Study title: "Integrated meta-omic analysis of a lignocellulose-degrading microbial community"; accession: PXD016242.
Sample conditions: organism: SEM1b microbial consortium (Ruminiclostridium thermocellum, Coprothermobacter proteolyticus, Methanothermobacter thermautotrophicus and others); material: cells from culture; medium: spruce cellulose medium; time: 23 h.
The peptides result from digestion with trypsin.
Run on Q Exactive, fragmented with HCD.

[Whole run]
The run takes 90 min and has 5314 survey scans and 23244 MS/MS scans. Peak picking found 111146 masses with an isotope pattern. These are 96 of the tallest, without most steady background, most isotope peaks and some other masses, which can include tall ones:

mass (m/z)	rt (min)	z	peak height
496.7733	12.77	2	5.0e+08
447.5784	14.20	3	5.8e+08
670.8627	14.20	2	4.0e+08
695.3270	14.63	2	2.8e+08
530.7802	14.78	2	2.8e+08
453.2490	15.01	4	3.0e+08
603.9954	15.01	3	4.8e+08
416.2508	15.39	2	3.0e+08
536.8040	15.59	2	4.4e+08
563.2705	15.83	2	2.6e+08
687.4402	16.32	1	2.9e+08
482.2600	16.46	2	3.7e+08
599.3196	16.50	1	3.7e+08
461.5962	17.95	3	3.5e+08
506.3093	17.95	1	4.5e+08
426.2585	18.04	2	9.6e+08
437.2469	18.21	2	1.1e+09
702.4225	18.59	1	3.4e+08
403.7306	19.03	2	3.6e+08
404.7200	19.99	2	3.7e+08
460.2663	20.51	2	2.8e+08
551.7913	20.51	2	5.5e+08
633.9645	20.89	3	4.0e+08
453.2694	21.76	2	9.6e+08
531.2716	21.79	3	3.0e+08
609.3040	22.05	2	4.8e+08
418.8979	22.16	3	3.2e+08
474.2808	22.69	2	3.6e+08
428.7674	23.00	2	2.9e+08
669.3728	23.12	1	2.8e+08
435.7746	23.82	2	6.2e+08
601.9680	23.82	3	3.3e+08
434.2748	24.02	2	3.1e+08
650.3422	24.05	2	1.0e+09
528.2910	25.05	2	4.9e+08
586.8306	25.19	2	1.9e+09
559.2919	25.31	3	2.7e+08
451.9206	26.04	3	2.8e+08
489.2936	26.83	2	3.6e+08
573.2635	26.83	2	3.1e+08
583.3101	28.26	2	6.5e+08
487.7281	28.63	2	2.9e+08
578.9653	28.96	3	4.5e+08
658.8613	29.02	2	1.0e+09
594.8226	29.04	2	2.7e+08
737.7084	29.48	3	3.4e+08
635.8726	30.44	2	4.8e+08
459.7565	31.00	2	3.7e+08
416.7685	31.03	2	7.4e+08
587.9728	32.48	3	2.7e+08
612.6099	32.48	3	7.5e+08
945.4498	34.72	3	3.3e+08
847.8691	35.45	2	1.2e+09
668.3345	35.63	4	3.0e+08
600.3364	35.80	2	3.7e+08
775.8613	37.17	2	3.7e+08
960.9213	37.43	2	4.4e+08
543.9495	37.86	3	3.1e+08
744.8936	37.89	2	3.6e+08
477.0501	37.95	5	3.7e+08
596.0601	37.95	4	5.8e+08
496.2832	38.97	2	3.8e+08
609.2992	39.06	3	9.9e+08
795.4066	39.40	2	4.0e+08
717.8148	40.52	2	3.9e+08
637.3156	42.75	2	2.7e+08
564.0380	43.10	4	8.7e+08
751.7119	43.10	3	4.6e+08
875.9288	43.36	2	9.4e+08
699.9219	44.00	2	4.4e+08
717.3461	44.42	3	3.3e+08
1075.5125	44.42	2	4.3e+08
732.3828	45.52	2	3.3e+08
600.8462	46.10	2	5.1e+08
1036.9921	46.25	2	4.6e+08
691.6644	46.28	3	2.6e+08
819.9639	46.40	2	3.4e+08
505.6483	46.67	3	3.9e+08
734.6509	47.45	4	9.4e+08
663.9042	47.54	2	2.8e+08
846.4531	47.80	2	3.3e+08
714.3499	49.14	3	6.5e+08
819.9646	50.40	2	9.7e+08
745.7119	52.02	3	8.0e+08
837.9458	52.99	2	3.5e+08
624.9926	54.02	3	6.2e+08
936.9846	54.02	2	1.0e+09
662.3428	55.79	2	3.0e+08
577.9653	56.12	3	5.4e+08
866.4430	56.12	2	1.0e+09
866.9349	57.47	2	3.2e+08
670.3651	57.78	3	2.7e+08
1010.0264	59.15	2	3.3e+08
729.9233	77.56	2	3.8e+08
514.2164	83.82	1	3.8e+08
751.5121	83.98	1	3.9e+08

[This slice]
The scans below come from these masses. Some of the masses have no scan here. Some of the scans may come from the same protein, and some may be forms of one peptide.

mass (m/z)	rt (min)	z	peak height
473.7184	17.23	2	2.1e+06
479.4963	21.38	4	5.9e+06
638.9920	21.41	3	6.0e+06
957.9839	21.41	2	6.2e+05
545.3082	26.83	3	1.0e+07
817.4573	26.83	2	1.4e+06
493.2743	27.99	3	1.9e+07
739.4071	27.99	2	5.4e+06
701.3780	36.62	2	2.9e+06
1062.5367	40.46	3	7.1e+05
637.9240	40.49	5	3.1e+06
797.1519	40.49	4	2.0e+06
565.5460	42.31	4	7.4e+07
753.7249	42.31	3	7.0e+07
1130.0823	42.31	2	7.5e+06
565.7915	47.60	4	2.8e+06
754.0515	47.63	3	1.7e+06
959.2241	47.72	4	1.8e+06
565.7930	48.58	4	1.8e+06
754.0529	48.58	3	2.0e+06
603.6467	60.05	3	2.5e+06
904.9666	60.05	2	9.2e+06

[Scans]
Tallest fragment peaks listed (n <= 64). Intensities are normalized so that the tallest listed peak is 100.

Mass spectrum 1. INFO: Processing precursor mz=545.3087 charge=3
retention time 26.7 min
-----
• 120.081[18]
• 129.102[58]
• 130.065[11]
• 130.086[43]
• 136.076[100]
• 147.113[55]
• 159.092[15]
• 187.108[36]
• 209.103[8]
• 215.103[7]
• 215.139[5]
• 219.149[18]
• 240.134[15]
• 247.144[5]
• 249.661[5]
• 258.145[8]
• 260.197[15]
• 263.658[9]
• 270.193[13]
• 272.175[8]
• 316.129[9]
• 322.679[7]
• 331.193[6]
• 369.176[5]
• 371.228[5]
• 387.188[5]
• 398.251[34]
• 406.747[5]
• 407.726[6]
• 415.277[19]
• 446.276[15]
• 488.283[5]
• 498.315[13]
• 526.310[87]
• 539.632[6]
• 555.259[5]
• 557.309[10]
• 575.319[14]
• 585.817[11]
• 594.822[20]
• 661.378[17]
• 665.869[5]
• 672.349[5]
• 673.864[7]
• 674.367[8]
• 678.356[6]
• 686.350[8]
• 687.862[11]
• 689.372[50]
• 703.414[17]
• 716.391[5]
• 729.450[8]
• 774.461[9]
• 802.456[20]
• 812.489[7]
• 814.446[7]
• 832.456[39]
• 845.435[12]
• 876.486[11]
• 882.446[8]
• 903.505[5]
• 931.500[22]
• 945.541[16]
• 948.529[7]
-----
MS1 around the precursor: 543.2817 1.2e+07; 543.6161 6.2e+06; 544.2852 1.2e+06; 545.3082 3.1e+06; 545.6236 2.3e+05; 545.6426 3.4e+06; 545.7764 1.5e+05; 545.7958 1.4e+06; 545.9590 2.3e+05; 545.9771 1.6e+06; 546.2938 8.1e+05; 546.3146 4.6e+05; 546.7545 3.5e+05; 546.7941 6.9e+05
Interpretation: RLQQYIEKEWIK 0.99
Fragment ions:
-----
• 120.081[18] n/a
• 129.102[58] y1-18
• 130.065[11] n/a
• 130.086[43] y1-17
• 136.076[100] Imm-Y
• 147.113[55] y1
• 159.092[15] Imm-W
• 187.108[36] n/a
• 209.103[8] n/a
• 215.103[7] n/a
• 215.139[5] n/a
• 219.149[18] n/a
• 240.134[15] EK-18 internal
• 247.144[5] n/a
• 249.661[5] n/a
• 258.145[8] EK internal
• 260.197[15] y2
• 263.658[9] b4^2
• 270.193[13] b2
• 272.175[8] n/a
• 316.129[9] EW internal
• 322.679[7] n/a
• 331.193[6] n/a
• 369.176[5] EKE-18 internal
• 371.228[5] IEK internal
• 387.188[5] EKE internal
• 398.251[34] b3
• 406.747[5] n/a
• 407.726[6] y6-18^2
• 415.277[19] n/a
• 446.276[15] y3
• 488.283[5] n/a
• 498.315[13] a4
• 526.310[87] b4
• 539.632[6] prec-17^3
• 555.259[5] n/a
• 557.309[10] y4-18
• 575.319[14] y4
• 585.817[11] b9-18^2
• 594.822[20] b9^2
• 661.378[17] a5
• 665.869[5] n/a
• 672.349[5] b5-17
• 673.864[7] y10-18^2
• 674.367[8] y10-18^2 isotope
• 678.356[6] n/a
• 686.350[8] n/a
• 687.862[11] b10^2
• 689.372[50] b5
• 703.414[17] y5
• 716.391[5] n/a
• 729.450[8] n/a
• 774.461[9] a6
• 802.456[20] b6
• 812.489[7] n/a
• 814.446[7] y6-18
• 832.456[39] y6
• 845.435[12] n/a
• 876.486[11] n/a
• 882.446[8] n/a
• 903.505[5] a7
• 931.500[22] b7
• 945.541[16] y7
• 948.529[7] n/a
-----

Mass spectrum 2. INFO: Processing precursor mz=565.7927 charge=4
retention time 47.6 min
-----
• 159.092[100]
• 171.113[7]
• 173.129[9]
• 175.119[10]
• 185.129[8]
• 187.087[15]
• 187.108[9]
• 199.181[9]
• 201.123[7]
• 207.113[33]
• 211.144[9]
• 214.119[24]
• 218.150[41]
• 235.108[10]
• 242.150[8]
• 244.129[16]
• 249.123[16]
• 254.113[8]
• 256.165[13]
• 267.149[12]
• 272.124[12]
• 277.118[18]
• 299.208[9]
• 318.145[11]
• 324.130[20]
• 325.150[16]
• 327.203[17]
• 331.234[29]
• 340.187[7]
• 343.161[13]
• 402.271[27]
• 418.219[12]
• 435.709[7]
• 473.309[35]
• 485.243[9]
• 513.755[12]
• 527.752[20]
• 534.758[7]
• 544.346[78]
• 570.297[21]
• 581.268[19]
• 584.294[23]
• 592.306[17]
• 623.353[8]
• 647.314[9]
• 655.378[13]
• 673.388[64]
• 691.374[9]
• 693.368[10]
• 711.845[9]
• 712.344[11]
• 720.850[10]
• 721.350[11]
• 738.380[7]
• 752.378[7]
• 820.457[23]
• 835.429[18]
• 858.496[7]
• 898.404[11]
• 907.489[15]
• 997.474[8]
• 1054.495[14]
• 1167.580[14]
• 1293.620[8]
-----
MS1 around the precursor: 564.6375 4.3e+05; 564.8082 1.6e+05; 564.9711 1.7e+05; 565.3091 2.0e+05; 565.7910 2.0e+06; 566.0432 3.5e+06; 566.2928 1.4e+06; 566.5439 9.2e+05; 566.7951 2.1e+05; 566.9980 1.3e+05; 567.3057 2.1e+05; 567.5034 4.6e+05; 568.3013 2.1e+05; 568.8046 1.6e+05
Interpretation: N[Deamidated]AHKEPGYVGLWSFEAAALAK 0.95
Fragment ions:
-----
• 159.092[100] Imm-W
• 171.113[7] GL internal
• 173.129[9] n/a
• 175.119[10] n/a
• 185.129[8] AL internal
• 187.087[15] n/a
• 187.108[9] n/a
• 199.181[9] n/a
• 201.123[7] y2-17
• 207.113[33] SF-28 internal
• 211.144[9] n/a
• 214.119[24] AAA internal
• 218.150[41] y2
• 235.108[10] SF internal
• 242.150[8] n/a
• 244.129[16] n/a
• 249.123[16] FE-28 internal
• 254.113[8] EAA-18 internal
• 256.165[13] AAL internal
• 267.149[12] n/a
• 272.124[12] EAA internal
• 277.118[18] FE internal
• 299.208[9] n/a
• 318.145[11] PGY internal
• 324.130[20] b3
• 325.150[16] n/a
• 327.203[17] AAAL internal
• 331.234[29] y3
• 340.187[7] n/a
• 343.161[13] EAAA internal
• 402.271[27] y4
• 418.219[12] n/a
• 435.709[7] n/a
• 473.309[35] y5
• 485.243[9] n/a
• 513.755[12] n/a
• 527.752[20] b10^2
• 534.758[7] n/a
• 544.346[78] y6
• 570.297[21] n/a
• 581.268[19] b5
• 584.294[23] b11^2
• 592.306[17] n/a
• 623.353[8] n/a
• 647.314[9] n/a
• 655.378[13] y7-18
• 673.388[64] y7
• 691.374[9] n/a
• 693.368[10] n/a
• 711.845[9] b13-18^2
• 712.344[11] b13-18^2 isotope
• 720.850[10] b13^2
• 721.350[11] b13^2 isotope
• 738.380[7] n/a
• 752.378[7] n/a
• 820.457[23] y8
• 835.429[18] n/a
• 858.496[7] n/a
• 898.404[11] b8
• 907.489[15] y9
• 997.474[8] b9
• 1054.495[14] b10
• 1167.580[14] b11
• 1293.620[8] n/a
-----

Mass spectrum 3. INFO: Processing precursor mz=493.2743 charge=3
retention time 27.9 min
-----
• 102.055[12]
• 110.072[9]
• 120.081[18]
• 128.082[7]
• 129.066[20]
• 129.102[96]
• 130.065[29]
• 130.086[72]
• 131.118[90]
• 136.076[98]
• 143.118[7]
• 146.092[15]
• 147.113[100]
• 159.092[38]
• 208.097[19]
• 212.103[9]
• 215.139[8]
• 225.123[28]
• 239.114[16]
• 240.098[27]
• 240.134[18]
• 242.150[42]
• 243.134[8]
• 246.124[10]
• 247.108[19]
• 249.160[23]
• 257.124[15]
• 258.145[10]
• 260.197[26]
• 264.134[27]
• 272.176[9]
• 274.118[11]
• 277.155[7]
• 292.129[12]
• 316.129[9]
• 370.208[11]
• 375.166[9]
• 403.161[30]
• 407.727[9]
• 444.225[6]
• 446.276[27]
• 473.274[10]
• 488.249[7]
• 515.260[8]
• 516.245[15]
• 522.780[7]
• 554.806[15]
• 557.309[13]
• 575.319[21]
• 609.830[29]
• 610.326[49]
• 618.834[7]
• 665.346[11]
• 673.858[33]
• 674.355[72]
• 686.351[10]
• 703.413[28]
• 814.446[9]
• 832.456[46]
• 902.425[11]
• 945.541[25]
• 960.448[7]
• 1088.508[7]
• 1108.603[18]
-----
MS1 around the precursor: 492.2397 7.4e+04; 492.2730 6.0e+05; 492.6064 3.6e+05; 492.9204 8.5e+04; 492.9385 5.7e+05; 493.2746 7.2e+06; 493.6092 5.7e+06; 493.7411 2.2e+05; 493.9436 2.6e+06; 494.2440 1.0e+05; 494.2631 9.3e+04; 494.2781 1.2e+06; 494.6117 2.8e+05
Compared with scan 1, this peptide measures about 156.10 Da lighter. The peaks in common include that scan's y1, y2, y3, y4, y5, y6 and y7. Moved by the same mass: that scan's b3 to 242.15 (b2 here), b4 to 370.21 (b3 here).
Interpretation: LQQYIEKEWIK 0.99
Fragment ions:
-----
• 102.055[12] Imm-E
• 110.072[9] n/a
• 120.081[18] n/a
• 128.082[7] n/a
• 129.066[20] n/a
• 129.102[96] y1-18
• 130.065[29] n/a
• 130.086[72] y1-17
• 131.118[90] n/a
• 136.076[98] Imm-Y
• 143.118[7] n/a
• 146.092[15] n/a
• 147.113[100] y1
• 159.092[38] Imm-W
• 208.097[19] n/a
• 212.103[9] n/a
• 215.139[8] IE-28 internal
• 225.123[28] b2-17
• 239.114[16] n/a
• 240.098[27] n/a
• 240.134[18] EK-18 internal
• 242.150[42] b2
• 243.134[8] IE internal
• 246.124[10] n/a
• 247.108[19] n/a
• 249.160[23] YI-28 internal
• 257.124[15] QQ internal
• 258.145[10] EK internal
• 260.197[26] y2
• 264.134[27] QY-28 internal
• 272.176[9] n/a
• 274.118[11] n/a
• 277.155[7] YI internal
• 292.129[12] QY internal
• 316.129[9] EW internal
• 370.208[11] b3
• 375.166[9] n/a
• 403.161[30] n/a
• 407.727[9] y6-18^2
• 444.225[6] KEW internal
• 446.276[27] y3
• 473.274[10] y7^2
• 488.249[7] n/a
• 515.260[8] b4-18
• 516.245[15] b4-17
• 522.780[7] n/a
• 554.806[15] y8^2
• 557.309[13] y4-18
• 575.319[21] y4
• 609.830[29] y9-18^2
• 610.326[49] y9-17^2
• 618.834[7] y9^2
• 665.346[11] n/a
• 673.858[33] y10-18^2
• 674.355[72] y10-17^2
• 686.351[10] n/a
• 703.413[28] y5
• 814.446[9] y6-18
• 832.456[46] y6
• 902.425[11] n/a
• 945.541[25] y7
• 960.448[7] n/a
• 1088.508[7] n/a
• 1108.603[18] y8
-----

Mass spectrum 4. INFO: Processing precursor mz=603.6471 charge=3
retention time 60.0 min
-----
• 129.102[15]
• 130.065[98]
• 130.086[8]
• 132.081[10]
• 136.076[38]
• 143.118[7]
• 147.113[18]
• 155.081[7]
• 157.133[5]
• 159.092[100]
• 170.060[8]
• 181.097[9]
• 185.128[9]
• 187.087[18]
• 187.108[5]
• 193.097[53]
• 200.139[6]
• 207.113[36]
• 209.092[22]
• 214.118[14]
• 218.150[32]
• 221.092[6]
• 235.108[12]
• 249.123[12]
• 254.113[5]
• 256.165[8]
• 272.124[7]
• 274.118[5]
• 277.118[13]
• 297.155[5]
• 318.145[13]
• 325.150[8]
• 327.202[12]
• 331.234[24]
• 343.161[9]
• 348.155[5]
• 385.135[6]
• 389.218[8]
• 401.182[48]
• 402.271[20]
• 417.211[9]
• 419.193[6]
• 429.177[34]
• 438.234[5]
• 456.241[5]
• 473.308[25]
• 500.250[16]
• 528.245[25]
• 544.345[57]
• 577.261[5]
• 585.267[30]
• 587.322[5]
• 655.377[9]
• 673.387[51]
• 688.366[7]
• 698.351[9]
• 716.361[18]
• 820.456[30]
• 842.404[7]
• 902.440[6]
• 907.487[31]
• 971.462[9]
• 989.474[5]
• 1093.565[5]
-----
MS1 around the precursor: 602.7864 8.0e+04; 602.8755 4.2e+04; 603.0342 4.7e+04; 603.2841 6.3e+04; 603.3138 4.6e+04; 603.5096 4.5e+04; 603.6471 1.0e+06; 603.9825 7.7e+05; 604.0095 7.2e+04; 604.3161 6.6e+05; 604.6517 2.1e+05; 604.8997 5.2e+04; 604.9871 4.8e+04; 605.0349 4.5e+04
Compared with scan 2, the neutral mass is about 451.22 Da lighter. Recurring here: that scan's y2, y3, y4, y5, y6, y7, y8 and y9. Moved by the same mass: scan 2's b11 to 716.36 (b7 here).
Interpretation: EPGYVGLWSFEAAALAK 0.99
Fragment ions:
-----
• 129.102[15] y1-18
• 130.065[98] n/a
• 130.086[8] y1-17
• 132.081[10] n/a
• 136.076[38] Imm-Y
• 143.118[7] n/a
• 147.113[18] y1
• 155.081[7] PG internal
• 157.133[5] AL-28 internal
• 159.092[100] Imm-W
• 170.060[8] n/a
• 181.097[9] n/a
• 185.128[9] AL internal
• 187.087[18] n/a
• 187.108[5] n/a
• 193.097[53] GY-28 internal
• 200.139[6] y2-18
• 207.113[36] SF-28 internal
• 209.092[22] b2-18
• 214.118[14] AAA internal
• 218.150[32] y2
• 221.092[6] GY internal
• 235.108[12] SF internal
• 249.123[12] FE-28 internal
• 254.113[5] EAA-18 internal
• 256.165[8] AAL internal
• 272.124[7] EAA internal
• 274.118[5] WS internal
• 277.118[13] FE internal
• 297.155[5] n/a
• 318.145[13] PGY internal
• 325.150[8] n/a
• 327.202[12] AAAL internal
• 331.234[24] y3
• 343.161[9] EAAA internal
• 348.155[5] FEA internal
• 385.135[6] n/a
• 389.218[8] n/a
• 401.182[48] n/a
• 402.271[20] y4
• 417.211[9] PGYV internal
• 419.193[6] FEAA internal
• 429.177[34] b4-18
• 438.234[5] n/a
• 456.241[5] n/a
• 473.308[25] y5
• 500.250[16] n/a
• 528.245[25] b5-18
• 544.345[57] y6
• 577.261[5] n/a
• 585.267[30] b6-18
• 587.322[5] PGYVGL internal
• 655.377[9] y7-18
• 673.387[51] y7
• 688.366[7] a7
• 698.351[9] b7-18
• 716.361[18] b7
• 820.456[30] y8
• 842.404[7] n/a
• 902.440[6] b8
• 907.487[31] y9
• 971.462[9] b9-18
• 989.474[5] b9
• 1093.565[5] y10
-----

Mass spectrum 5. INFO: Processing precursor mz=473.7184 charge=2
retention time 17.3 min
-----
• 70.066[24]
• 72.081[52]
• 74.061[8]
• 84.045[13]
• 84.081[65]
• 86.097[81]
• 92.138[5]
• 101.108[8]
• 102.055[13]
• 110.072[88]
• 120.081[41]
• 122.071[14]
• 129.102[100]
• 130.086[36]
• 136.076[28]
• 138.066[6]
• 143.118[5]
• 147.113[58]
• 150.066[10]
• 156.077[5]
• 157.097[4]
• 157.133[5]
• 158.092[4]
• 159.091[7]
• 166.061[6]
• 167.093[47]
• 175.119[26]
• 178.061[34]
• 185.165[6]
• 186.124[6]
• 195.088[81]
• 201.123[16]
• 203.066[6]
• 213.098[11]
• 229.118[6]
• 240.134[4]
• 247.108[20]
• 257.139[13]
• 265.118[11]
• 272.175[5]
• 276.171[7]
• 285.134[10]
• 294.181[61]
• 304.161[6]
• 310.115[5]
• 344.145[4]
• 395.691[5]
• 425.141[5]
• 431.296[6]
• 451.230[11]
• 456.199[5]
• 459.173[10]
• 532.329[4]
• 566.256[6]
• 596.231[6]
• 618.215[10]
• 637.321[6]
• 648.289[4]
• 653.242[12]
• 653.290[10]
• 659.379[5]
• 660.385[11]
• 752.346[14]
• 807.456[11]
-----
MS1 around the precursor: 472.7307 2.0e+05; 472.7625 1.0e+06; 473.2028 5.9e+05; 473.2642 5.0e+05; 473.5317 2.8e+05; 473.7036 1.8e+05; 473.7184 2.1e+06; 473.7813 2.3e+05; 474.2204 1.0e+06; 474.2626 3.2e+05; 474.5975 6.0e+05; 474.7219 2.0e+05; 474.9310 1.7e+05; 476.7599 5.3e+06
Interpretation: GHN[Deamidated]DLDFK 0.99
Fragment ions:
-----
• 70.066[24] n/a
• 72.081[52] n/a
• 74.061[8] n/a
• 84.045[13] n/a
• 84.081[65] Imm-K-17
• 86.097[81] Imm-L/I
• 92.138[5] n/a
• 101.108[8] Imm-K
• 102.055[13] n/a
• 110.072[88] Imm-H
• 120.081[41] Imm-F
• 122.071[14] n/a
• 129.102[100] y1-18
• 130.086[36] y1-17
• 136.076[28] n/a
• 138.066[6] n/a
• 143.118[5] n/a
• 147.113[58] y1
• 150.066[10] n/a
• 156.077[5] n/a
• 157.097[4] n/a
• 157.133[5] n/a
• 158.092[4] n/a
• 159.091[7] n/a
• 166.061[6] n/a
• 167.093[47] a2
• 175.119[26] n/a
• 178.061[34] n/a
• 185.165[6] n/a
• 186.124[6] n/a
• 195.088[81] b2
• 201.123[16] DL-28 internal
• 203.066[6] n/a
• 213.098[11] n/a
• 229.118[6] DL internal
• 240.134[4] n/a
• 247.108[20] n/a
• 257.139[13] n/a
• 265.118[11] n/a
• 272.175[5] n/a
• 276.171[7] y2-18
• 285.134[10] n/a
• 294.181[61] y2
• 304.161[6] n/a
• 310.115[5] b3
• 344.145[4] N[Deamidated]DL internal
• 395.691[5] n/a
• 425.141[5] b4
• 431.296[6] n/a
• 451.230[11] n/a
• 456.199[5] n/a
• 459.173[10] N[Deamidated]DLD internal
• 532.329[4] n/a
• 566.256[6] n/a
• 596.231[6] n/a
• 618.215[10] n/a
• 637.321[6] y5
• 648.289[4] n/a
• 653.242[12] n/a
• 653.290[10] n/a
• 659.379[5] n/a
• 660.385[11] n/a
• 752.346[14] y6
• 807.456[11] n/a
-----

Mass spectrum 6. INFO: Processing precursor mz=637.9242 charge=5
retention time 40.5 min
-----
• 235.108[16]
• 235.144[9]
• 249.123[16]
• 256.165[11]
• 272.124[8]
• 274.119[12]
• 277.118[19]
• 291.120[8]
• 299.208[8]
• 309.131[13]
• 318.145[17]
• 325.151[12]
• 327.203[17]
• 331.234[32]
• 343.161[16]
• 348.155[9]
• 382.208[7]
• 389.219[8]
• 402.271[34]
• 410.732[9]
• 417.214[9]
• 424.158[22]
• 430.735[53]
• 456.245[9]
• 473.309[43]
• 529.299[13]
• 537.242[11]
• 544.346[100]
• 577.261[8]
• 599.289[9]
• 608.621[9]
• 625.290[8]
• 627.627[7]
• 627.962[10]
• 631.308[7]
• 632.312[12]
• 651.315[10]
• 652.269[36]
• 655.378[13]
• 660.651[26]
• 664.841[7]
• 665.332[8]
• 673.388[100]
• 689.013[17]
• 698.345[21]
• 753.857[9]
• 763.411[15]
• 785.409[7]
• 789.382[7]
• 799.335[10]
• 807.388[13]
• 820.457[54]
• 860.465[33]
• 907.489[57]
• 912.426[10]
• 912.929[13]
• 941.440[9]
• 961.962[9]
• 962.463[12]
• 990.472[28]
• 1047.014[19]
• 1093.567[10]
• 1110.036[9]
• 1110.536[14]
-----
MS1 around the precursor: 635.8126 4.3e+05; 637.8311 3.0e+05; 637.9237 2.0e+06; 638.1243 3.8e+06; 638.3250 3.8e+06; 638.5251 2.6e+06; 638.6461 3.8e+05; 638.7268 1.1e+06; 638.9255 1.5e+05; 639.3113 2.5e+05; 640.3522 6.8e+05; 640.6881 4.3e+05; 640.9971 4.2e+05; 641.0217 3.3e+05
Against scan 4, this peptide measures about 1376.67 Da heavier. Shared peaks include that scan's y3, y4, y5, y6, y7, y8, y9 and y10.
Interpretation: GHNDLDFKNAHKEPGYVGLWSFEAAALAK 0.99
Fragment ions:
-----
• 235.108[16] SF internal
• 235.144[9] n/a
• 249.123[16] FE-28 internal
• 256.165[11] AAL internal
• 272.124[8] EAA internal
• 274.119[12] WS internal
• 277.118[19] FE internal
• 291.120[8] b3-18
• 299.208[8] n/a
• 309.131[13] b3
• 318.145[17] PGY internal
• 325.151[12] n/a
• 327.203[17] AAAL internal
• 331.234[32] y3
• 343.161[16] NDL internal
• 348.155[9] FEA internal
• 382.208[7] n/a
• 389.219[8] n/a
• 402.271[34] y4
• 410.732[9] y8^2
• 417.214[9] PGYV internal
• 424.158[22] b4
• 430.735[53] n/a
• 456.245[9] n/a
• 473.309[43] y5
• 529.299[13] n/a
• 537.242[11] b5
• 544.346[100] y6
• 577.261[8] n/a
• 599.289[9] n/a
• 608.621[9] b16^3
• 625.290[8] b11^2
• 627.627[7] n/a
• 627.962[10] n/a
• 631.308[7] n/a
• 632.312[12] n/a
• 651.315[10] n/a
• 652.269[36] b6
• 655.378[13] y7-18
• 660.651[26] b18^3
• 664.841[7] n/a
• 665.332[8] n/a
• 673.388[100] y7
• 689.013[17] n/a
• 698.345[21] b19^3
• 753.857[9] b13^2
• 763.411[15] y14^2
• 785.409[7] n/a
• 789.382[7] b21^3
• 799.335[10] b7
• 807.388[13] n/a
• 820.457[54] y8
• 860.465[33] n/a
• 907.489[57] y9
• 912.426[10] b16^2
• 912.929[13] b16^2 isotope
• 941.440[9] n/a
• 961.962[9] b17^2
• 962.463[12] b17^2 isotope
• 990.472[28] b18^2
• 1047.014[19] b19^2
• 1093.567[10] y10
• 1110.036[9] n/a
• 1110.536[14] n/a
-----

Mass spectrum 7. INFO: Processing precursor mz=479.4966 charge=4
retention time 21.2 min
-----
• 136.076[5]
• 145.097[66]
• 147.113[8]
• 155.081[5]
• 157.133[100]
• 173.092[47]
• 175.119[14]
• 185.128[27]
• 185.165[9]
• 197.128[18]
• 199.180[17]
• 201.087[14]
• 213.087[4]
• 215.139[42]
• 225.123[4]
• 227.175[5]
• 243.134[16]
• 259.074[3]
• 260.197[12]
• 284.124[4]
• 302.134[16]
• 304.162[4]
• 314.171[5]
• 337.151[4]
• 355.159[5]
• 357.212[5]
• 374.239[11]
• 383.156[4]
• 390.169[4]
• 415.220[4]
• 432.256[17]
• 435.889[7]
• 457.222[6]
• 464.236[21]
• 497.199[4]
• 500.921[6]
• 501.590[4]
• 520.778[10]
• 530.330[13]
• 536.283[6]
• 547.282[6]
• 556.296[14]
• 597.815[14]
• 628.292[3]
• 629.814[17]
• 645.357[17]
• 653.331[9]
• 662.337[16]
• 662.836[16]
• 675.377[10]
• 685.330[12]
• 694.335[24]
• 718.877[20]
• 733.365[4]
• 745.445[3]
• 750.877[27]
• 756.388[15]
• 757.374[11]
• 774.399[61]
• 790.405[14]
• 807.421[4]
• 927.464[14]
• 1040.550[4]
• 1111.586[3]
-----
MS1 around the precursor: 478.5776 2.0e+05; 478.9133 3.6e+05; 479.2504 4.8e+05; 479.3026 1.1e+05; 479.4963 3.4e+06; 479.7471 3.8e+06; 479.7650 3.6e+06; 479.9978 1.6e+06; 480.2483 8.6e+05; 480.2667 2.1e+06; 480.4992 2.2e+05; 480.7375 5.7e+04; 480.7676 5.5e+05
Interpretation: TAEIIQ[Deamidated]M[Oxidation]ALHDKDREK 0.99
Fragment ions:
-----
• 136.076[5] n/a
• 145.097[66] a2
• 147.113[8] y1
• 155.081[5] b2-18
• 157.133[100] n/a
• 173.092[47] b2
• 175.119[14] n/a
• 185.128[27] n/a
• 185.165[9] n/a
• 197.128[18] n/a
• 199.180[17] n/a
• 201.087[14] n/a
• 213.087[4] n/a
• 215.139[42] n/a
• 225.123[4] n/a
• 227.175[5] n/a
• 243.134[16] n/a
• 259.074[3] n/a
• 260.197[12] n/a
• 284.124[4] b3-18
• 302.134[16] b3
• 304.162[4] n/a
• 314.171[5] AEI internal
• 337.151[4] n/a
• 355.159[5] n/a
• 357.212[5] n/a
• 374.239[11] n/a
• 383.156[4] n/a
• 390.169[4] IQ[Deamidated]M[Oxidation] internal
• 415.220[4] b4
• 432.256[17] y3
• 435.889[7] n/a
• 457.222[6] n/a
• 464.236[21] y7^2
• 497.199[4] n/a
• 500.921[6] y12^3
• 501.590[4] n/a
• 520.778[10] y8^2
• 530.330[13] n/a
• 536.283[6] n/a
• 547.282[6] y4
• 556.296[14] y9^2
• 597.815[14] y10-64^2
• 628.292[3] n/a
• 629.814[17] y10^2
• 645.357[17] n/a
• 653.331[9] n/a
• 662.337[16] y11-64^2
• 662.836[16] y11-64^2 isotope
• 675.377[10] y5
• 685.330[12] y11-18^2
• 694.335[24] y11^2
• 718.877[20] y12-64^2
• 733.365[4] n/a
• 745.445[3] n/a
• 750.877[27] y12^2
• 756.388[15] n/a
• 757.374[11] n/a
• 774.399[61] n/a
• 790.405[14] y6
• 807.421[4] y13^2
• 927.464[14] y7
• 1040.550[4] y8
• 1111.586[3] y9
-----

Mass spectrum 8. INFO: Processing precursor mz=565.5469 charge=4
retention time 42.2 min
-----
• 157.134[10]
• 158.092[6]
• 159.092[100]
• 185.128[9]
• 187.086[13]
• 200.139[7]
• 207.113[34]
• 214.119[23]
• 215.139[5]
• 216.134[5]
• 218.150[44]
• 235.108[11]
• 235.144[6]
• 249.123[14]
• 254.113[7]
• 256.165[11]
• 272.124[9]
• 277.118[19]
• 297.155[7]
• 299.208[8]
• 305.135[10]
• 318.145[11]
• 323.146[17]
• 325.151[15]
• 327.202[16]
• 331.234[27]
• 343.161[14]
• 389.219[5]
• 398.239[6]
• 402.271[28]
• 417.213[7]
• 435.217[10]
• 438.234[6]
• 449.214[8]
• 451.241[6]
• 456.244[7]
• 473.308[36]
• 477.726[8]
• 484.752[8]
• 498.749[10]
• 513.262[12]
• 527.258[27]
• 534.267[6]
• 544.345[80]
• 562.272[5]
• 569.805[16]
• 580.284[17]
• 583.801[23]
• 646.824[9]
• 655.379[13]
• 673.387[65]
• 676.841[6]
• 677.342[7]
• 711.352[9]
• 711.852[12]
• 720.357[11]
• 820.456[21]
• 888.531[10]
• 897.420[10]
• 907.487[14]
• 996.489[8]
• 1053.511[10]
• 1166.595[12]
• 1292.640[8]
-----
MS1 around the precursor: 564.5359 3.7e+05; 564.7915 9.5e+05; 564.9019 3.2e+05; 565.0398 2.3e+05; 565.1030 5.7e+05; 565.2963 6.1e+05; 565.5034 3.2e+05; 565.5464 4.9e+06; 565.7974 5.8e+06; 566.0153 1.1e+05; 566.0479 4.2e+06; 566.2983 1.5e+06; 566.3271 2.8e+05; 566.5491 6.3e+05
Relative to scan 2, this peptide measures about 0.98 Da lighter. Recurring here: that scan's y2, y3, y4, y5, y6, y7, y8 and y9. Shifted by that mass: scan 2's b3 to 323.15, b5 to 580.28, b8 to 897.42, b9 to 996.49, b10 to 1053.51.
Interpretation: NAHKEPGYVGLWSFEAAALAK 0.99
Fragment ions:
-----
• 157.134[10] AL-28 internal
• 158.092[6] a2
• 159.092[100] Imm-W
• 185.128[9] AL internal
• 187.086[13] n/a
• 200.139[7] y2-18
• 207.113[34] SF-28 internal
• 214.119[23] AAA internal
• 215.139[5] n/a
• 216.134[5] n/a
• 218.150[44] y2
• 235.108[11] SF internal
• 235.144[6] n/a
• 249.123[14] FE-28 internal
• 254.113[7] EAA-18 internal
• 256.165[11] AAL internal
• 272.124[9] EAA internal
• 277.118[19] FE internal
• 297.155[7] n/a
• 299.208[8] n/a
• 305.135[10] b3-18
• 318.145[11] PGY internal
• 323.146[17] b3
• 325.151[15] n/a
• 327.202[16] AAAL internal
• 331.234[27] y3
• 343.161[14] EAAA internal
• 389.219[5] n/a
• 398.239[6] n/a
• 402.271[28] y4
• 417.213[7] PGYV internal
• 435.217[10] n/a
• 438.234[6] n/a
• 449.214[8] b8^2
• 451.241[6] b4
• 456.244[7] n/a
• 473.308[36] y5
• 477.726[8] n/a
• 484.752[8] n/a
• 498.749[10] b9^2
• 513.262[12] n/a
• 527.258[27] b10^2
• 534.267[6] LWSF internal
• 544.345[80] y6
• 562.272[5] b5-18
• 569.805[16] n/a
• 580.284[17] b5
• 583.801[23] b11^2
• 646.824[9] n/a
• 655.379[13] y7-18
• 673.387[65] y7
• 676.841[6] b12^2
• 677.342[7] b6
• 711.352[9] b13-18^2
• 711.852[12] b13-18^2 isotope
• 720.357[11] b13^2
• 820.456[21] y8
• 888.531[10] n/a
• 897.420[10] b8
• 907.487[14] y9
• 996.489[8] b9
• 1053.511[10] b10
• 1166.595[12] b11
• 1292.640[8] n/a
-----

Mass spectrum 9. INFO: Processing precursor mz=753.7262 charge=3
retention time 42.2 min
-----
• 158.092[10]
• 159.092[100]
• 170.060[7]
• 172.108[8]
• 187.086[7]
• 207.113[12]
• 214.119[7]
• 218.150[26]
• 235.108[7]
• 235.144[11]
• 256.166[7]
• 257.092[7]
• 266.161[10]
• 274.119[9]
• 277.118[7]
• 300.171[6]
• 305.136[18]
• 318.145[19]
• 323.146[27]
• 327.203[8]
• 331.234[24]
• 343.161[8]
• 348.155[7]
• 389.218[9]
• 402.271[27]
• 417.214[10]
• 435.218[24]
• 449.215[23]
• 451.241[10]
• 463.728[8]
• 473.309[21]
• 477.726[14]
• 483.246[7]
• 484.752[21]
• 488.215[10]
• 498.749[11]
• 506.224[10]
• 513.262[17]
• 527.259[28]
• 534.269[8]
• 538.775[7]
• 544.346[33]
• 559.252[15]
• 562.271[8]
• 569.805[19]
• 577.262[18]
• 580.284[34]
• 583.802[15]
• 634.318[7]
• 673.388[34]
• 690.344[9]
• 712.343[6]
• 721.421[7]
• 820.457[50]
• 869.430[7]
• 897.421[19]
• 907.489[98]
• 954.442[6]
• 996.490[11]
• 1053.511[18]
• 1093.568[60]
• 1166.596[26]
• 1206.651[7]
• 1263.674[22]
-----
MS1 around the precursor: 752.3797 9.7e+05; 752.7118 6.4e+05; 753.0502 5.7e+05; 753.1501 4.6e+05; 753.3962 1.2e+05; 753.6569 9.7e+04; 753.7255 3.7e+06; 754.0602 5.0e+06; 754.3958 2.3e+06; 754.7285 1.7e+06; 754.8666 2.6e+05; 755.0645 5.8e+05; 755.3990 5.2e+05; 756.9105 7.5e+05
The same neutral mass as scan 8, in a different charge state and at about the same time. Shared peaks include scan 8's y2, y3, y4, y5, y6, y7, y8 and y9.
Interpretation: NAHKEPGYVGLWSFEAAALAK 0.99
Fragment ions:
-----
• 158.092[10] a2
• 159.092[100] Imm-W
• 170.060[7] n/a
• 172.108[8] n/a
• 187.086[7] n/a
• 207.113[12] SF-28 internal
• 214.119[7] AAA internal
• 218.150[26] y2
• 235.108[7] SF internal
• 235.144[11] n/a
• 256.166[7] AAL internal
• 257.092[7] n/a
• 266.161[10] HK internal
• 274.119[9] WS internal
• 277.118[7] FE internal
• 300.171[6] LW internal
• 305.136[18] b3-18
• 318.145[19] PGY internal
• 323.146[27] b3
• 327.203[8] AAAL internal
• 331.234[24] y3
• 343.161[8] EAAA internal
• 348.155[7] FEA internal
• 389.218[9] n/a
• 402.271[27] y4
• 417.214[10] PGYV internal
• 435.218[24] n/a
• 449.215[23] b8^2
• 451.241[10] b4
• 463.728[8] n/a
• 473.309[21] y5
• 477.726[14] n/a
• 483.246[7] n/a
• 484.752[21] n/a
• 488.215[10] n/a
• 498.749[11] b9^2
• 506.224[10] n/a
• 513.262[17] n/a
• 527.259[28] b10^2
• 534.269[8] LWSF internal
• 538.775[7] y10-17^2
• 544.346[33] y6
• 559.252[15] n/a
• 562.271[8] b5-18
• 569.805[19] n/a
• 577.262[18] n/a
• 580.284[34] b5
• 583.802[15] b11^2
• 634.318[7] n/a
• 673.388[34] y7
• 690.344[9] n/a
• 712.343[6] n/a
• 721.421[7] n/a
• 820.457[50] y8
• 869.430[7] a8
• 897.421[19] b8
• 907.489[98] y9
• 954.442[6] n/a
• 996.490[11] b9
• 1053.511[18] b10
• 1093.568[60] y10
• 1166.596[26] b11
• 1206.651[7] y11
• 1263.674[22] y12
-----

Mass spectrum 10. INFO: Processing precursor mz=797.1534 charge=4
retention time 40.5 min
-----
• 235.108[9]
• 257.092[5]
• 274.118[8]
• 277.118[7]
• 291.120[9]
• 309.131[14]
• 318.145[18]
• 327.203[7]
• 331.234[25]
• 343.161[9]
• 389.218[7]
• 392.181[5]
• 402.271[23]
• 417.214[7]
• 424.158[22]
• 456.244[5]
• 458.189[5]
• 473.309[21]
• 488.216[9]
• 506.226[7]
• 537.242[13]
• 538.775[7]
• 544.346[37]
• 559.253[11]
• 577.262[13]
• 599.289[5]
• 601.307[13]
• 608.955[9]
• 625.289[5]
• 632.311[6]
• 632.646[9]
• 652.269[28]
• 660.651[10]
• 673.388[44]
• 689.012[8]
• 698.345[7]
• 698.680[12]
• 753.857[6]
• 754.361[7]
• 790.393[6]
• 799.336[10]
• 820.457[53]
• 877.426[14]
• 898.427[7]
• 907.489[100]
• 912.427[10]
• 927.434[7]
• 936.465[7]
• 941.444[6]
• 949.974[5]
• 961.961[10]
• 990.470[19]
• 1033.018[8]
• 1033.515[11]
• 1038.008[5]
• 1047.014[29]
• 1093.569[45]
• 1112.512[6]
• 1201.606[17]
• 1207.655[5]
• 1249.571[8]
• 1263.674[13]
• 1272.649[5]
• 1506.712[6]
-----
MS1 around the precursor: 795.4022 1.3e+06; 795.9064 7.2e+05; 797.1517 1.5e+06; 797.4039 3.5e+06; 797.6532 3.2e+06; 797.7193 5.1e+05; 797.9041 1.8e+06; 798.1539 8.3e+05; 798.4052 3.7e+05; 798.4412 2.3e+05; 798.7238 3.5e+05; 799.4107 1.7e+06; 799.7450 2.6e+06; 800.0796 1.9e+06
Same neutral mass as scan 6, in a different charge state and at about the same time. Recurring here: that scan's y3, y4, y5, y6, y7, y8, y9 and y10.
Interpretation: GHNDLDFKNAHKEPGYVGLWSFEAAALAK 0.99
Fragment ions:
-----
• 235.108[9] SF internal
• 257.092[5] n/a
• 274.118[8] WS internal
• 277.118[7] FE internal
• 291.120[9] b3-18
• 309.131[14] b3
• 318.145[18] PGY internal
• 327.203[7] AAAL internal
• 331.234[25] y3
• 343.161[9] NDL internal
• 389.218[7] n/a
• 392.181[5] n/a
• 402.271[23] y4
• 417.214[7] PGYV internal
• 424.158[22] b4
• 456.244[5] n/a
• 458.189[5] NDLD internal
• 473.309[21] y5
• 488.216[9] n/a
• 506.226[7] n/a
• 537.242[13] b5
• 538.775[7] y10-17^2
• 544.346[37] y6
• 559.253[11] n/a
• 577.262[13] n/a
• 599.289[5] n/a
• 601.307[13] n/a
• 608.955[9] n/a
• 625.289[5] b11^2
• 632.311[6] n/a
• 632.646[9] n/a
• 652.269[28] b6
• 660.651[10] b18^3
• 673.388[44] y7
• 689.012[8] n/a
• 698.345[7] b19^3
• 698.680[12] b19^3 isotope
• 753.857[6] b13^2
• 754.361[7] b13^2 isotope
• 790.393[6] n/a
• 799.336[10] b7
• 820.457[53] y8
• 877.426[14] n/a
• 898.427[7] n/a
• 907.489[100] y9
• 912.427[10] b16^2
• 927.434[7] b8
• 936.465[7] n/a
• 941.444[6] n/a
• 949.974[5] n/a
• 961.961[10] b17^2
• 990.470[19] b18^2
• 1033.018[8] n/a
• 1033.515[11] n/a
• 1038.008[5] b19-18^2
• 1047.014[29] b19^2
• 1093.569[45] y10
• 1112.512[6] b10
• 1201.606[17] n/a
• 1207.655[5] n/a
• 1249.571[8] b11
• 1263.674[13] y12
• 1272.649[5] n/a
• 1506.712[6] b13
-----

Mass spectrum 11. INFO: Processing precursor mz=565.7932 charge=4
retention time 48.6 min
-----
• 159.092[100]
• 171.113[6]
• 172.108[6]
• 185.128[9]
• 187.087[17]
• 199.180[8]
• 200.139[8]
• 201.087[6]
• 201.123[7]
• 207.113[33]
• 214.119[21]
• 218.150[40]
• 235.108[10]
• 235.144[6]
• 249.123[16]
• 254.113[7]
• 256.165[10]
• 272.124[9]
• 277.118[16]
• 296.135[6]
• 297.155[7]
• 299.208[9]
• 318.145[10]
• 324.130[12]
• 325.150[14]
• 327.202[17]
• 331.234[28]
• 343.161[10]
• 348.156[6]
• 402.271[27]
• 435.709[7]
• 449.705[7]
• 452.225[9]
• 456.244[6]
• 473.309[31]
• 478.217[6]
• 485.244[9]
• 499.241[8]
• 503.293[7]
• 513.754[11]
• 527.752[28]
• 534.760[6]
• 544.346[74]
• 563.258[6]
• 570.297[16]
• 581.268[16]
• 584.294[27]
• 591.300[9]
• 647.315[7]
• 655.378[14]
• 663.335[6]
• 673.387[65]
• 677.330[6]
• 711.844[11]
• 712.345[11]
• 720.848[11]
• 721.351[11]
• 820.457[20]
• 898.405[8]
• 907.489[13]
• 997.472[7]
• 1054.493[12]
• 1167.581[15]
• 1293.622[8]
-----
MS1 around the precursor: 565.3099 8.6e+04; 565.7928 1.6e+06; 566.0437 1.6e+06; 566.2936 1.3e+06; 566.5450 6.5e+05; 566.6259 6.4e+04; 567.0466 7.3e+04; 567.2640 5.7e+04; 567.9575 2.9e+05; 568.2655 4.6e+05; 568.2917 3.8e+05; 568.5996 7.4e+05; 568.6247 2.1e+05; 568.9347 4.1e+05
The same precursor as scan 2. Shared peaks include that scan's y2, y3, y4, y5, y6, y7, y8 and y9.
Interpretation: N[Deamidated]AHKEPGYVGLWSFEAAALAK 0.98
Fragment ions:
-----
• 159.092[100] Imm-W
• 171.113[6] GL internal
• 172.108[6] n/a
• 185.128[9] AL internal
• 187.087[17] n/a
• 199.180[8] n/a
• 200.139[8] y2-18
• 201.087[6] EA internal
• 201.123[7] y2-17
• 207.113[33] SF-28 internal
• 214.119[21] AAA internal
• 218.150[40] y2
• 235.108[10] SF internal
• 235.144[6] n/a
• 249.123[16] FE-28 internal
• 254.113[7] EAA-18 internal
• 256.165[10] AAL internal
• 272.124[9] EAA internal
• 277.118[16] FE internal
• 296.135[6] a3
• 297.155[7] n/a
• 299.208[9] n/a
• 318.145[10] PGY internal
• 324.130[12] b3
• 325.150[14] n/a
• 327.202[17] AAAL internal
• 331.234[28] y3
• 343.161[10] EAAA internal
• 348.156[6] FEA internal
• 402.271[27] y4
• 435.709[7] n/a
• 449.705[7] b8^2
• 452.225[9] b4
• 456.244[6] n/a
• 473.309[31] y5
• 478.217[6] n/a
• 485.244[9] n/a
• 499.241[8] b9^2
• 503.293[7] n/a
• 513.754[11] n/a
• 527.752[28] b10^2
• 534.760[6] n/a
• 544.346[74] y6
• 563.258[6] b5-18
• 570.297[16] n/a
• 581.268[16] b5
• 584.294[27] b11^2
• 591.300[9] n/a
• 647.315[7] n/a
• 655.378[14] y7-18
• 663.335[6] n/a
• 673.387[65] y7
• 677.330[6] b12^2
• 711.844[11] b13-18^2
• 712.345[11] b13-18^2 isotope
• 720.848[11] b13^2
• 721.351[11] b13^2 isotope
• 820.457[20] y8
• 898.405[8] b8
• 907.489[13] y9
• 997.472[7] b9
• 1054.493[12] b10
• 1167.581[15] b11
• 1293.622[8] n/a
-----

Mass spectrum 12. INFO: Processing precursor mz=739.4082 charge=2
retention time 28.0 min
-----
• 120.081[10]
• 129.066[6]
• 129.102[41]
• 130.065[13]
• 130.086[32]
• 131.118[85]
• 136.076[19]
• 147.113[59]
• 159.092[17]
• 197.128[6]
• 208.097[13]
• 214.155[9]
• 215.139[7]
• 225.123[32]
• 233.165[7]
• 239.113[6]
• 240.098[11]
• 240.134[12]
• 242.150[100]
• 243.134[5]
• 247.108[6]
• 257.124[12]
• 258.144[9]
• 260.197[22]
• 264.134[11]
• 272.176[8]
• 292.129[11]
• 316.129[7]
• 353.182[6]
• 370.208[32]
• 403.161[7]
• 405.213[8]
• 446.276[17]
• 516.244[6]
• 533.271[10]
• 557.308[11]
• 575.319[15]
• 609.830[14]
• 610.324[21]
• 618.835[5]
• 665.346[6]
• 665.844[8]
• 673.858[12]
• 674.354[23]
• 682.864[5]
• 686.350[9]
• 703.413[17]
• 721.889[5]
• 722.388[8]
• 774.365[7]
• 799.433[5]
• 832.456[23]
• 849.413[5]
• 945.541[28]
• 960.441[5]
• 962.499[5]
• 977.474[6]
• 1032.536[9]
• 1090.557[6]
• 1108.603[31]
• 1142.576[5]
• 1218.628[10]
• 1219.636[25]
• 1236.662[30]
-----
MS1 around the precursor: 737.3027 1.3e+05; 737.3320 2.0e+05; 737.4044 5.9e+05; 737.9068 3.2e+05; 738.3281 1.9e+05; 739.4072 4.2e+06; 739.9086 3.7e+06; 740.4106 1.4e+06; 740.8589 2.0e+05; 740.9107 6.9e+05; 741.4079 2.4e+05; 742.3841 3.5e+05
The same neutral mass as scan 3, at another charge and at about the same time. Recurring here: that scan's y2, y3, y4, y5, y6, y7, y8 and y9^2.
Interpretation: LQQYIEKEWIK 0.99
Fragment ions:
-----
• 120.081[10] n/a
• 129.066[6] n/a
• 129.102[41] y1-18
• 130.065[13] n/a
• 130.086[32] y1-17
• 131.118[85] n/a
• 136.076[19] Imm-Y
• 147.113[59] y1
• 159.092[17] Imm-W
• 197.128[6] n/a
• 208.097[13] n/a
• 214.155[9] a2
• 215.139[7] IE-28 internal
• 225.123[32] b2-17
• 233.165[7] n/a
• 239.113[6] n/a
• 240.098[11] n/a
• 240.134[12] EK-18 internal
• 242.150[100] b2
• 243.134[5] IE internal
• 247.108[6] n/a
• 257.124[12] QQ internal
• 258.144[9] EK internal
• 260.197[22] y2
• 264.134[11] QY-28 internal
• 272.176[8] n/a
• 292.129[11] QY internal
• 316.129[7] EW internal
• 353.182[6] b3-17
• 370.208[32] b3
• 403.161[7] n/a
• 405.213[8] QYI internal
• 446.276[17] y3
• 516.244[6] b4-17
• 533.271[10] b4
• 557.308[11] y4-18
• 575.319[15] y4
• 609.830[14] y9-18^2
• 610.324[21] y9-17^2
• 618.835[5] y9^2
• 665.346[6] n/a
• 665.844[8] n/a
• 673.858[12] y10-18^2
• 674.354[23] y10-17^2
• 682.864[5] y10^2
• 686.350[9] n/a
• 703.413[17] y5
• 721.889[5] n/a
• 722.388[8] n/a
• 774.365[7] n/a
• 799.433[5] n/a
• 832.456[23] y6
• 849.413[5] n/a
• 945.541[28] y7
• 960.441[5] n/a
• 962.499[5] n/a
• 977.474[6] n/a
• 1032.536[9] b8
• 1090.557[6] n/a
• 1108.603[31] y8
• 1142.576[5] n/a
• 1218.628[10] n/a
• 1219.636[25] y9-17
• 1236.662[30] y9
-----

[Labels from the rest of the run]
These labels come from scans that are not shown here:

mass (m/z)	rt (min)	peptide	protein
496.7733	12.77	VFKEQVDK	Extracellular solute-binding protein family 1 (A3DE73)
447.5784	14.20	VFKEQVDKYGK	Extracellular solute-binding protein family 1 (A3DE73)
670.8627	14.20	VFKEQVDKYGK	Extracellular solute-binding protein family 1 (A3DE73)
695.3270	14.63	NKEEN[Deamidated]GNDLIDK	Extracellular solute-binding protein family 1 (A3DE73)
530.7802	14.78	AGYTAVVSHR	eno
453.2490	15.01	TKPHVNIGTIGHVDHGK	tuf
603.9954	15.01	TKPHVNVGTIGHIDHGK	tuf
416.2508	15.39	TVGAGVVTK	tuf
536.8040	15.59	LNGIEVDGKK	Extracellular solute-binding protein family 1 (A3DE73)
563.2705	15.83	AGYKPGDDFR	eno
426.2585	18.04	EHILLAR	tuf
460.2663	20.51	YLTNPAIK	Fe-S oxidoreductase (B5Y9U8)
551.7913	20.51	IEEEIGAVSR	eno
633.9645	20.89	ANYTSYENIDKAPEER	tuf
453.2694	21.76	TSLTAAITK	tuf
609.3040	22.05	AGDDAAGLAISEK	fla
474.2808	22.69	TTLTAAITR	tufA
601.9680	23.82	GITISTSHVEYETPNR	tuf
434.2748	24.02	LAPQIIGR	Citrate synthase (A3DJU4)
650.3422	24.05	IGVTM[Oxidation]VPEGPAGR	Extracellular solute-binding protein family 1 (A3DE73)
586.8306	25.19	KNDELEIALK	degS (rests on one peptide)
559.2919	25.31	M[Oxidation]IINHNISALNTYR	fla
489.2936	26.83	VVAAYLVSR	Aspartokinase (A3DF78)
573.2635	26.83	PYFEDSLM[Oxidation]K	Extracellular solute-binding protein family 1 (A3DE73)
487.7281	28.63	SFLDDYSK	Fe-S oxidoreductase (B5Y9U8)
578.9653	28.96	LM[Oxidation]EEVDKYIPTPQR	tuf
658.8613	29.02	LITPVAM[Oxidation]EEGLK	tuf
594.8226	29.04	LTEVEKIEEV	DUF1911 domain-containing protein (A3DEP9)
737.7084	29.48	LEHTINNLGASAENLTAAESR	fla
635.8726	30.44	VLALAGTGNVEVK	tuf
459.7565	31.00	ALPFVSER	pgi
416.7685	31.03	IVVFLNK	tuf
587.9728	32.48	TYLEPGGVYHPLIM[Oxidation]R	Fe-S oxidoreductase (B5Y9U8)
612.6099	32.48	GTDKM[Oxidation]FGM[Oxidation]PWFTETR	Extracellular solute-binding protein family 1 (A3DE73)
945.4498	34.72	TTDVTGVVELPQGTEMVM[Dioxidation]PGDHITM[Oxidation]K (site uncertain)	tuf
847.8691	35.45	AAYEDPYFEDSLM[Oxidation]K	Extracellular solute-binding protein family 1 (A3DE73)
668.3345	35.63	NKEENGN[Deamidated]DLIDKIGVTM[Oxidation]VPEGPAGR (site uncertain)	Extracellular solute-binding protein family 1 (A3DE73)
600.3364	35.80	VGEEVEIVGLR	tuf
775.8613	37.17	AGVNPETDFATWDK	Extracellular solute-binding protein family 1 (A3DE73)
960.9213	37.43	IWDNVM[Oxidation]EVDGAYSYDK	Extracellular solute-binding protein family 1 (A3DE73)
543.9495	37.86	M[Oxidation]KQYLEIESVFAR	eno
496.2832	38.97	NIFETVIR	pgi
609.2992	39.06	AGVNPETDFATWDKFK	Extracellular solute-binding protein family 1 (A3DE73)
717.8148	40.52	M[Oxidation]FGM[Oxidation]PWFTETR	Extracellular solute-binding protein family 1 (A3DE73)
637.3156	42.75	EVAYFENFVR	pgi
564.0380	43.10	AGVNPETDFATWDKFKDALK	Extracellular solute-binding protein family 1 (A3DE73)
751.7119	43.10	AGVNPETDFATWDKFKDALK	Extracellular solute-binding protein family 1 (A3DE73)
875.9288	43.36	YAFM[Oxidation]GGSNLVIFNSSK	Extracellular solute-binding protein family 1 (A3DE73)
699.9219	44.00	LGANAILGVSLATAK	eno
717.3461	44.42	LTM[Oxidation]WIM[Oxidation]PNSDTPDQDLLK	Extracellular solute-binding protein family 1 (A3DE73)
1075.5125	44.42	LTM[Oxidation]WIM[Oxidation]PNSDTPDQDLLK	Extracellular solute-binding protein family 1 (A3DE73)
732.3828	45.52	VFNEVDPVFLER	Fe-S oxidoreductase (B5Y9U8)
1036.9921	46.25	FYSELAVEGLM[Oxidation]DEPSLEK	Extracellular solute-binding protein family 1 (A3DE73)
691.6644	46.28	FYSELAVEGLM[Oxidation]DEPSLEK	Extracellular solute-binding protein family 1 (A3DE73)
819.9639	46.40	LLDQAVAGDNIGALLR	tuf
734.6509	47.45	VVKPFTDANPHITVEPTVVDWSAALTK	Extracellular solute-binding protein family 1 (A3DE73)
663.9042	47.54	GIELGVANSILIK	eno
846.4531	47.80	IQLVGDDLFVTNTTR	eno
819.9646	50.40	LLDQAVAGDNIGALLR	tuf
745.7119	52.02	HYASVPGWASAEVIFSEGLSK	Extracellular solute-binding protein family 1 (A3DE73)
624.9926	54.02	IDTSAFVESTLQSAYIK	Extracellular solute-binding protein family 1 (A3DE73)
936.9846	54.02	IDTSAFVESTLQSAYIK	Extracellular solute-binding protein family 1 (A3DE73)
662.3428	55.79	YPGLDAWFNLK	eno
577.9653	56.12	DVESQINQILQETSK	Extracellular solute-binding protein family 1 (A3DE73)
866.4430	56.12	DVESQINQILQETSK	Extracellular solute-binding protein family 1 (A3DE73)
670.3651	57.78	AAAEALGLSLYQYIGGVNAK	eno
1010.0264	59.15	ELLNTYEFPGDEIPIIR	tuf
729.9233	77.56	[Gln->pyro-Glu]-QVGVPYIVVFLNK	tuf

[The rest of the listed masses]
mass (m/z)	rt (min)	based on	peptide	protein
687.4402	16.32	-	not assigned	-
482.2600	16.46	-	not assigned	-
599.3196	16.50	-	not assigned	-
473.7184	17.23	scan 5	GHN[Deamidated]DLDFK	DUF1911 domain-containing protein (A3DEP9)
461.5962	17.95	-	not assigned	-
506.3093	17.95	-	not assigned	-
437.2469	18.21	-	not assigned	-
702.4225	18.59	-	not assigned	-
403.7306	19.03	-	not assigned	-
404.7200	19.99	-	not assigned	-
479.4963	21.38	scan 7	TAEIIQ[Deamidated]M[Oxidation]ALHDKDREK	DUF1911 domain-containing protein (A3DEP9)
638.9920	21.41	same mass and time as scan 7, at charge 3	TAEIIQ[Deamidated]M[Oxidation]ALHDKDREK	DUF1911 domain-containing protein (A3DEP9)
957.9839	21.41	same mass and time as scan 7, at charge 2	TAEIIQ[Deamidated]M[Oxidation]ALHDKDREK	DUF1911 domain-containing protein (A3DEP9)
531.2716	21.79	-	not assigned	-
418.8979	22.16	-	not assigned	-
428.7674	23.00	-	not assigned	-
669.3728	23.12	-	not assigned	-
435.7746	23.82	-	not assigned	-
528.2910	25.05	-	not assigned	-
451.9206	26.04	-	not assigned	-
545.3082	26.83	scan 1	RLQQYIEKEWIK	DUF1911 domain-containing protein (A3DEP9)
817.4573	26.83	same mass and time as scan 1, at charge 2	RLQQYIEKEWIK	DUF1911 domain-containing protein (A3DEP9)
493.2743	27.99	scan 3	LQQYIEKEWIK	DUF1911 domain-containing protein (A3DEP9)
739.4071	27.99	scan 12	LQQYIEKEWIK	DUF1911 domain-containing protein (A3DEP9)
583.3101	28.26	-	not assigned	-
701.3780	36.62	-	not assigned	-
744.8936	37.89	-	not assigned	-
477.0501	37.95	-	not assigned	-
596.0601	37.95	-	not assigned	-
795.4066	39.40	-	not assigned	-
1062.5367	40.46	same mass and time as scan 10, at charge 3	GHNDLDFKNAHKEPGYVGLWSFEAAALAK	DUF1911 domain-containing protein (A3DEP9)
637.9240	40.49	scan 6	GHNDLDFKNAHKEPGYVGLWSFEAAALAK	DUF1911 domain-containing protein (A3DEP9)
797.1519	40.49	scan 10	GHNDLDFKNAHKEPGYVGLWSFEAAALAK	DUF1911 domain-containing protein (A3DEP9)
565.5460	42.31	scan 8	NAHKEPGYVGLWSFEAAALAK	DUF1911 domain-containing protein (A3DEP9)
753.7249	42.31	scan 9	NAHKEPGYVGLWSFEAAALAK	DUF1911 domain-containing protein (A3DEP9)
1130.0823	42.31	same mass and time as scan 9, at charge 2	NAHKEPGYVGLWSFEAAALAK	DUF1911 domain-containing protein (A3DEP9)
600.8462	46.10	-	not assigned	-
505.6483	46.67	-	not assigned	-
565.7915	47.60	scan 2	N[Deamidated]AHKEPGYVGLWSFEAAALAK	DUF1911 domain-containing protein (A3DEP9)
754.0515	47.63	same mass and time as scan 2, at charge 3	N[Deamidated]AHKEPGYVGLWSFEAAALAK	DUF1911 domain-containing protein (A3DEP9)
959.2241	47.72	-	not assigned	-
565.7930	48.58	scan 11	N[Deamidated]AHKEPGYVGLWSFEAAALAK	DUF1911 domain-containing protein (A3DEP9)
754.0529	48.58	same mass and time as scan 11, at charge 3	N[Deamidated]AHKEPGYVGLWSFEAAALAK	DUF1911 domain-containing protein (A3DEP9)
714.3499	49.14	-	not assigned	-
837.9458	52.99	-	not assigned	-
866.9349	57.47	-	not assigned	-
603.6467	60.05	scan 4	EPGYVGLWSFEAAALAK	DUF1911 domain-containing protein (A3DEP9)
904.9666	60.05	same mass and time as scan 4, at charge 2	EPGYVGLWSFEAAALAK	DUF1911 domain-containing protein (A3DEP9)
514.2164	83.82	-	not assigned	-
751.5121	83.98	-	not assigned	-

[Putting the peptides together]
- Scans 1, 2, 3, 4, 5, 6, 7, 8, 9, 10, 11 and 12: 7 peptides of DUF1911 domain-containing protein (Cthe_1196, A3DEP9, Acetivibrio thermocellus). These scans cover residues 164-179 and 183-223 of its 412 residues.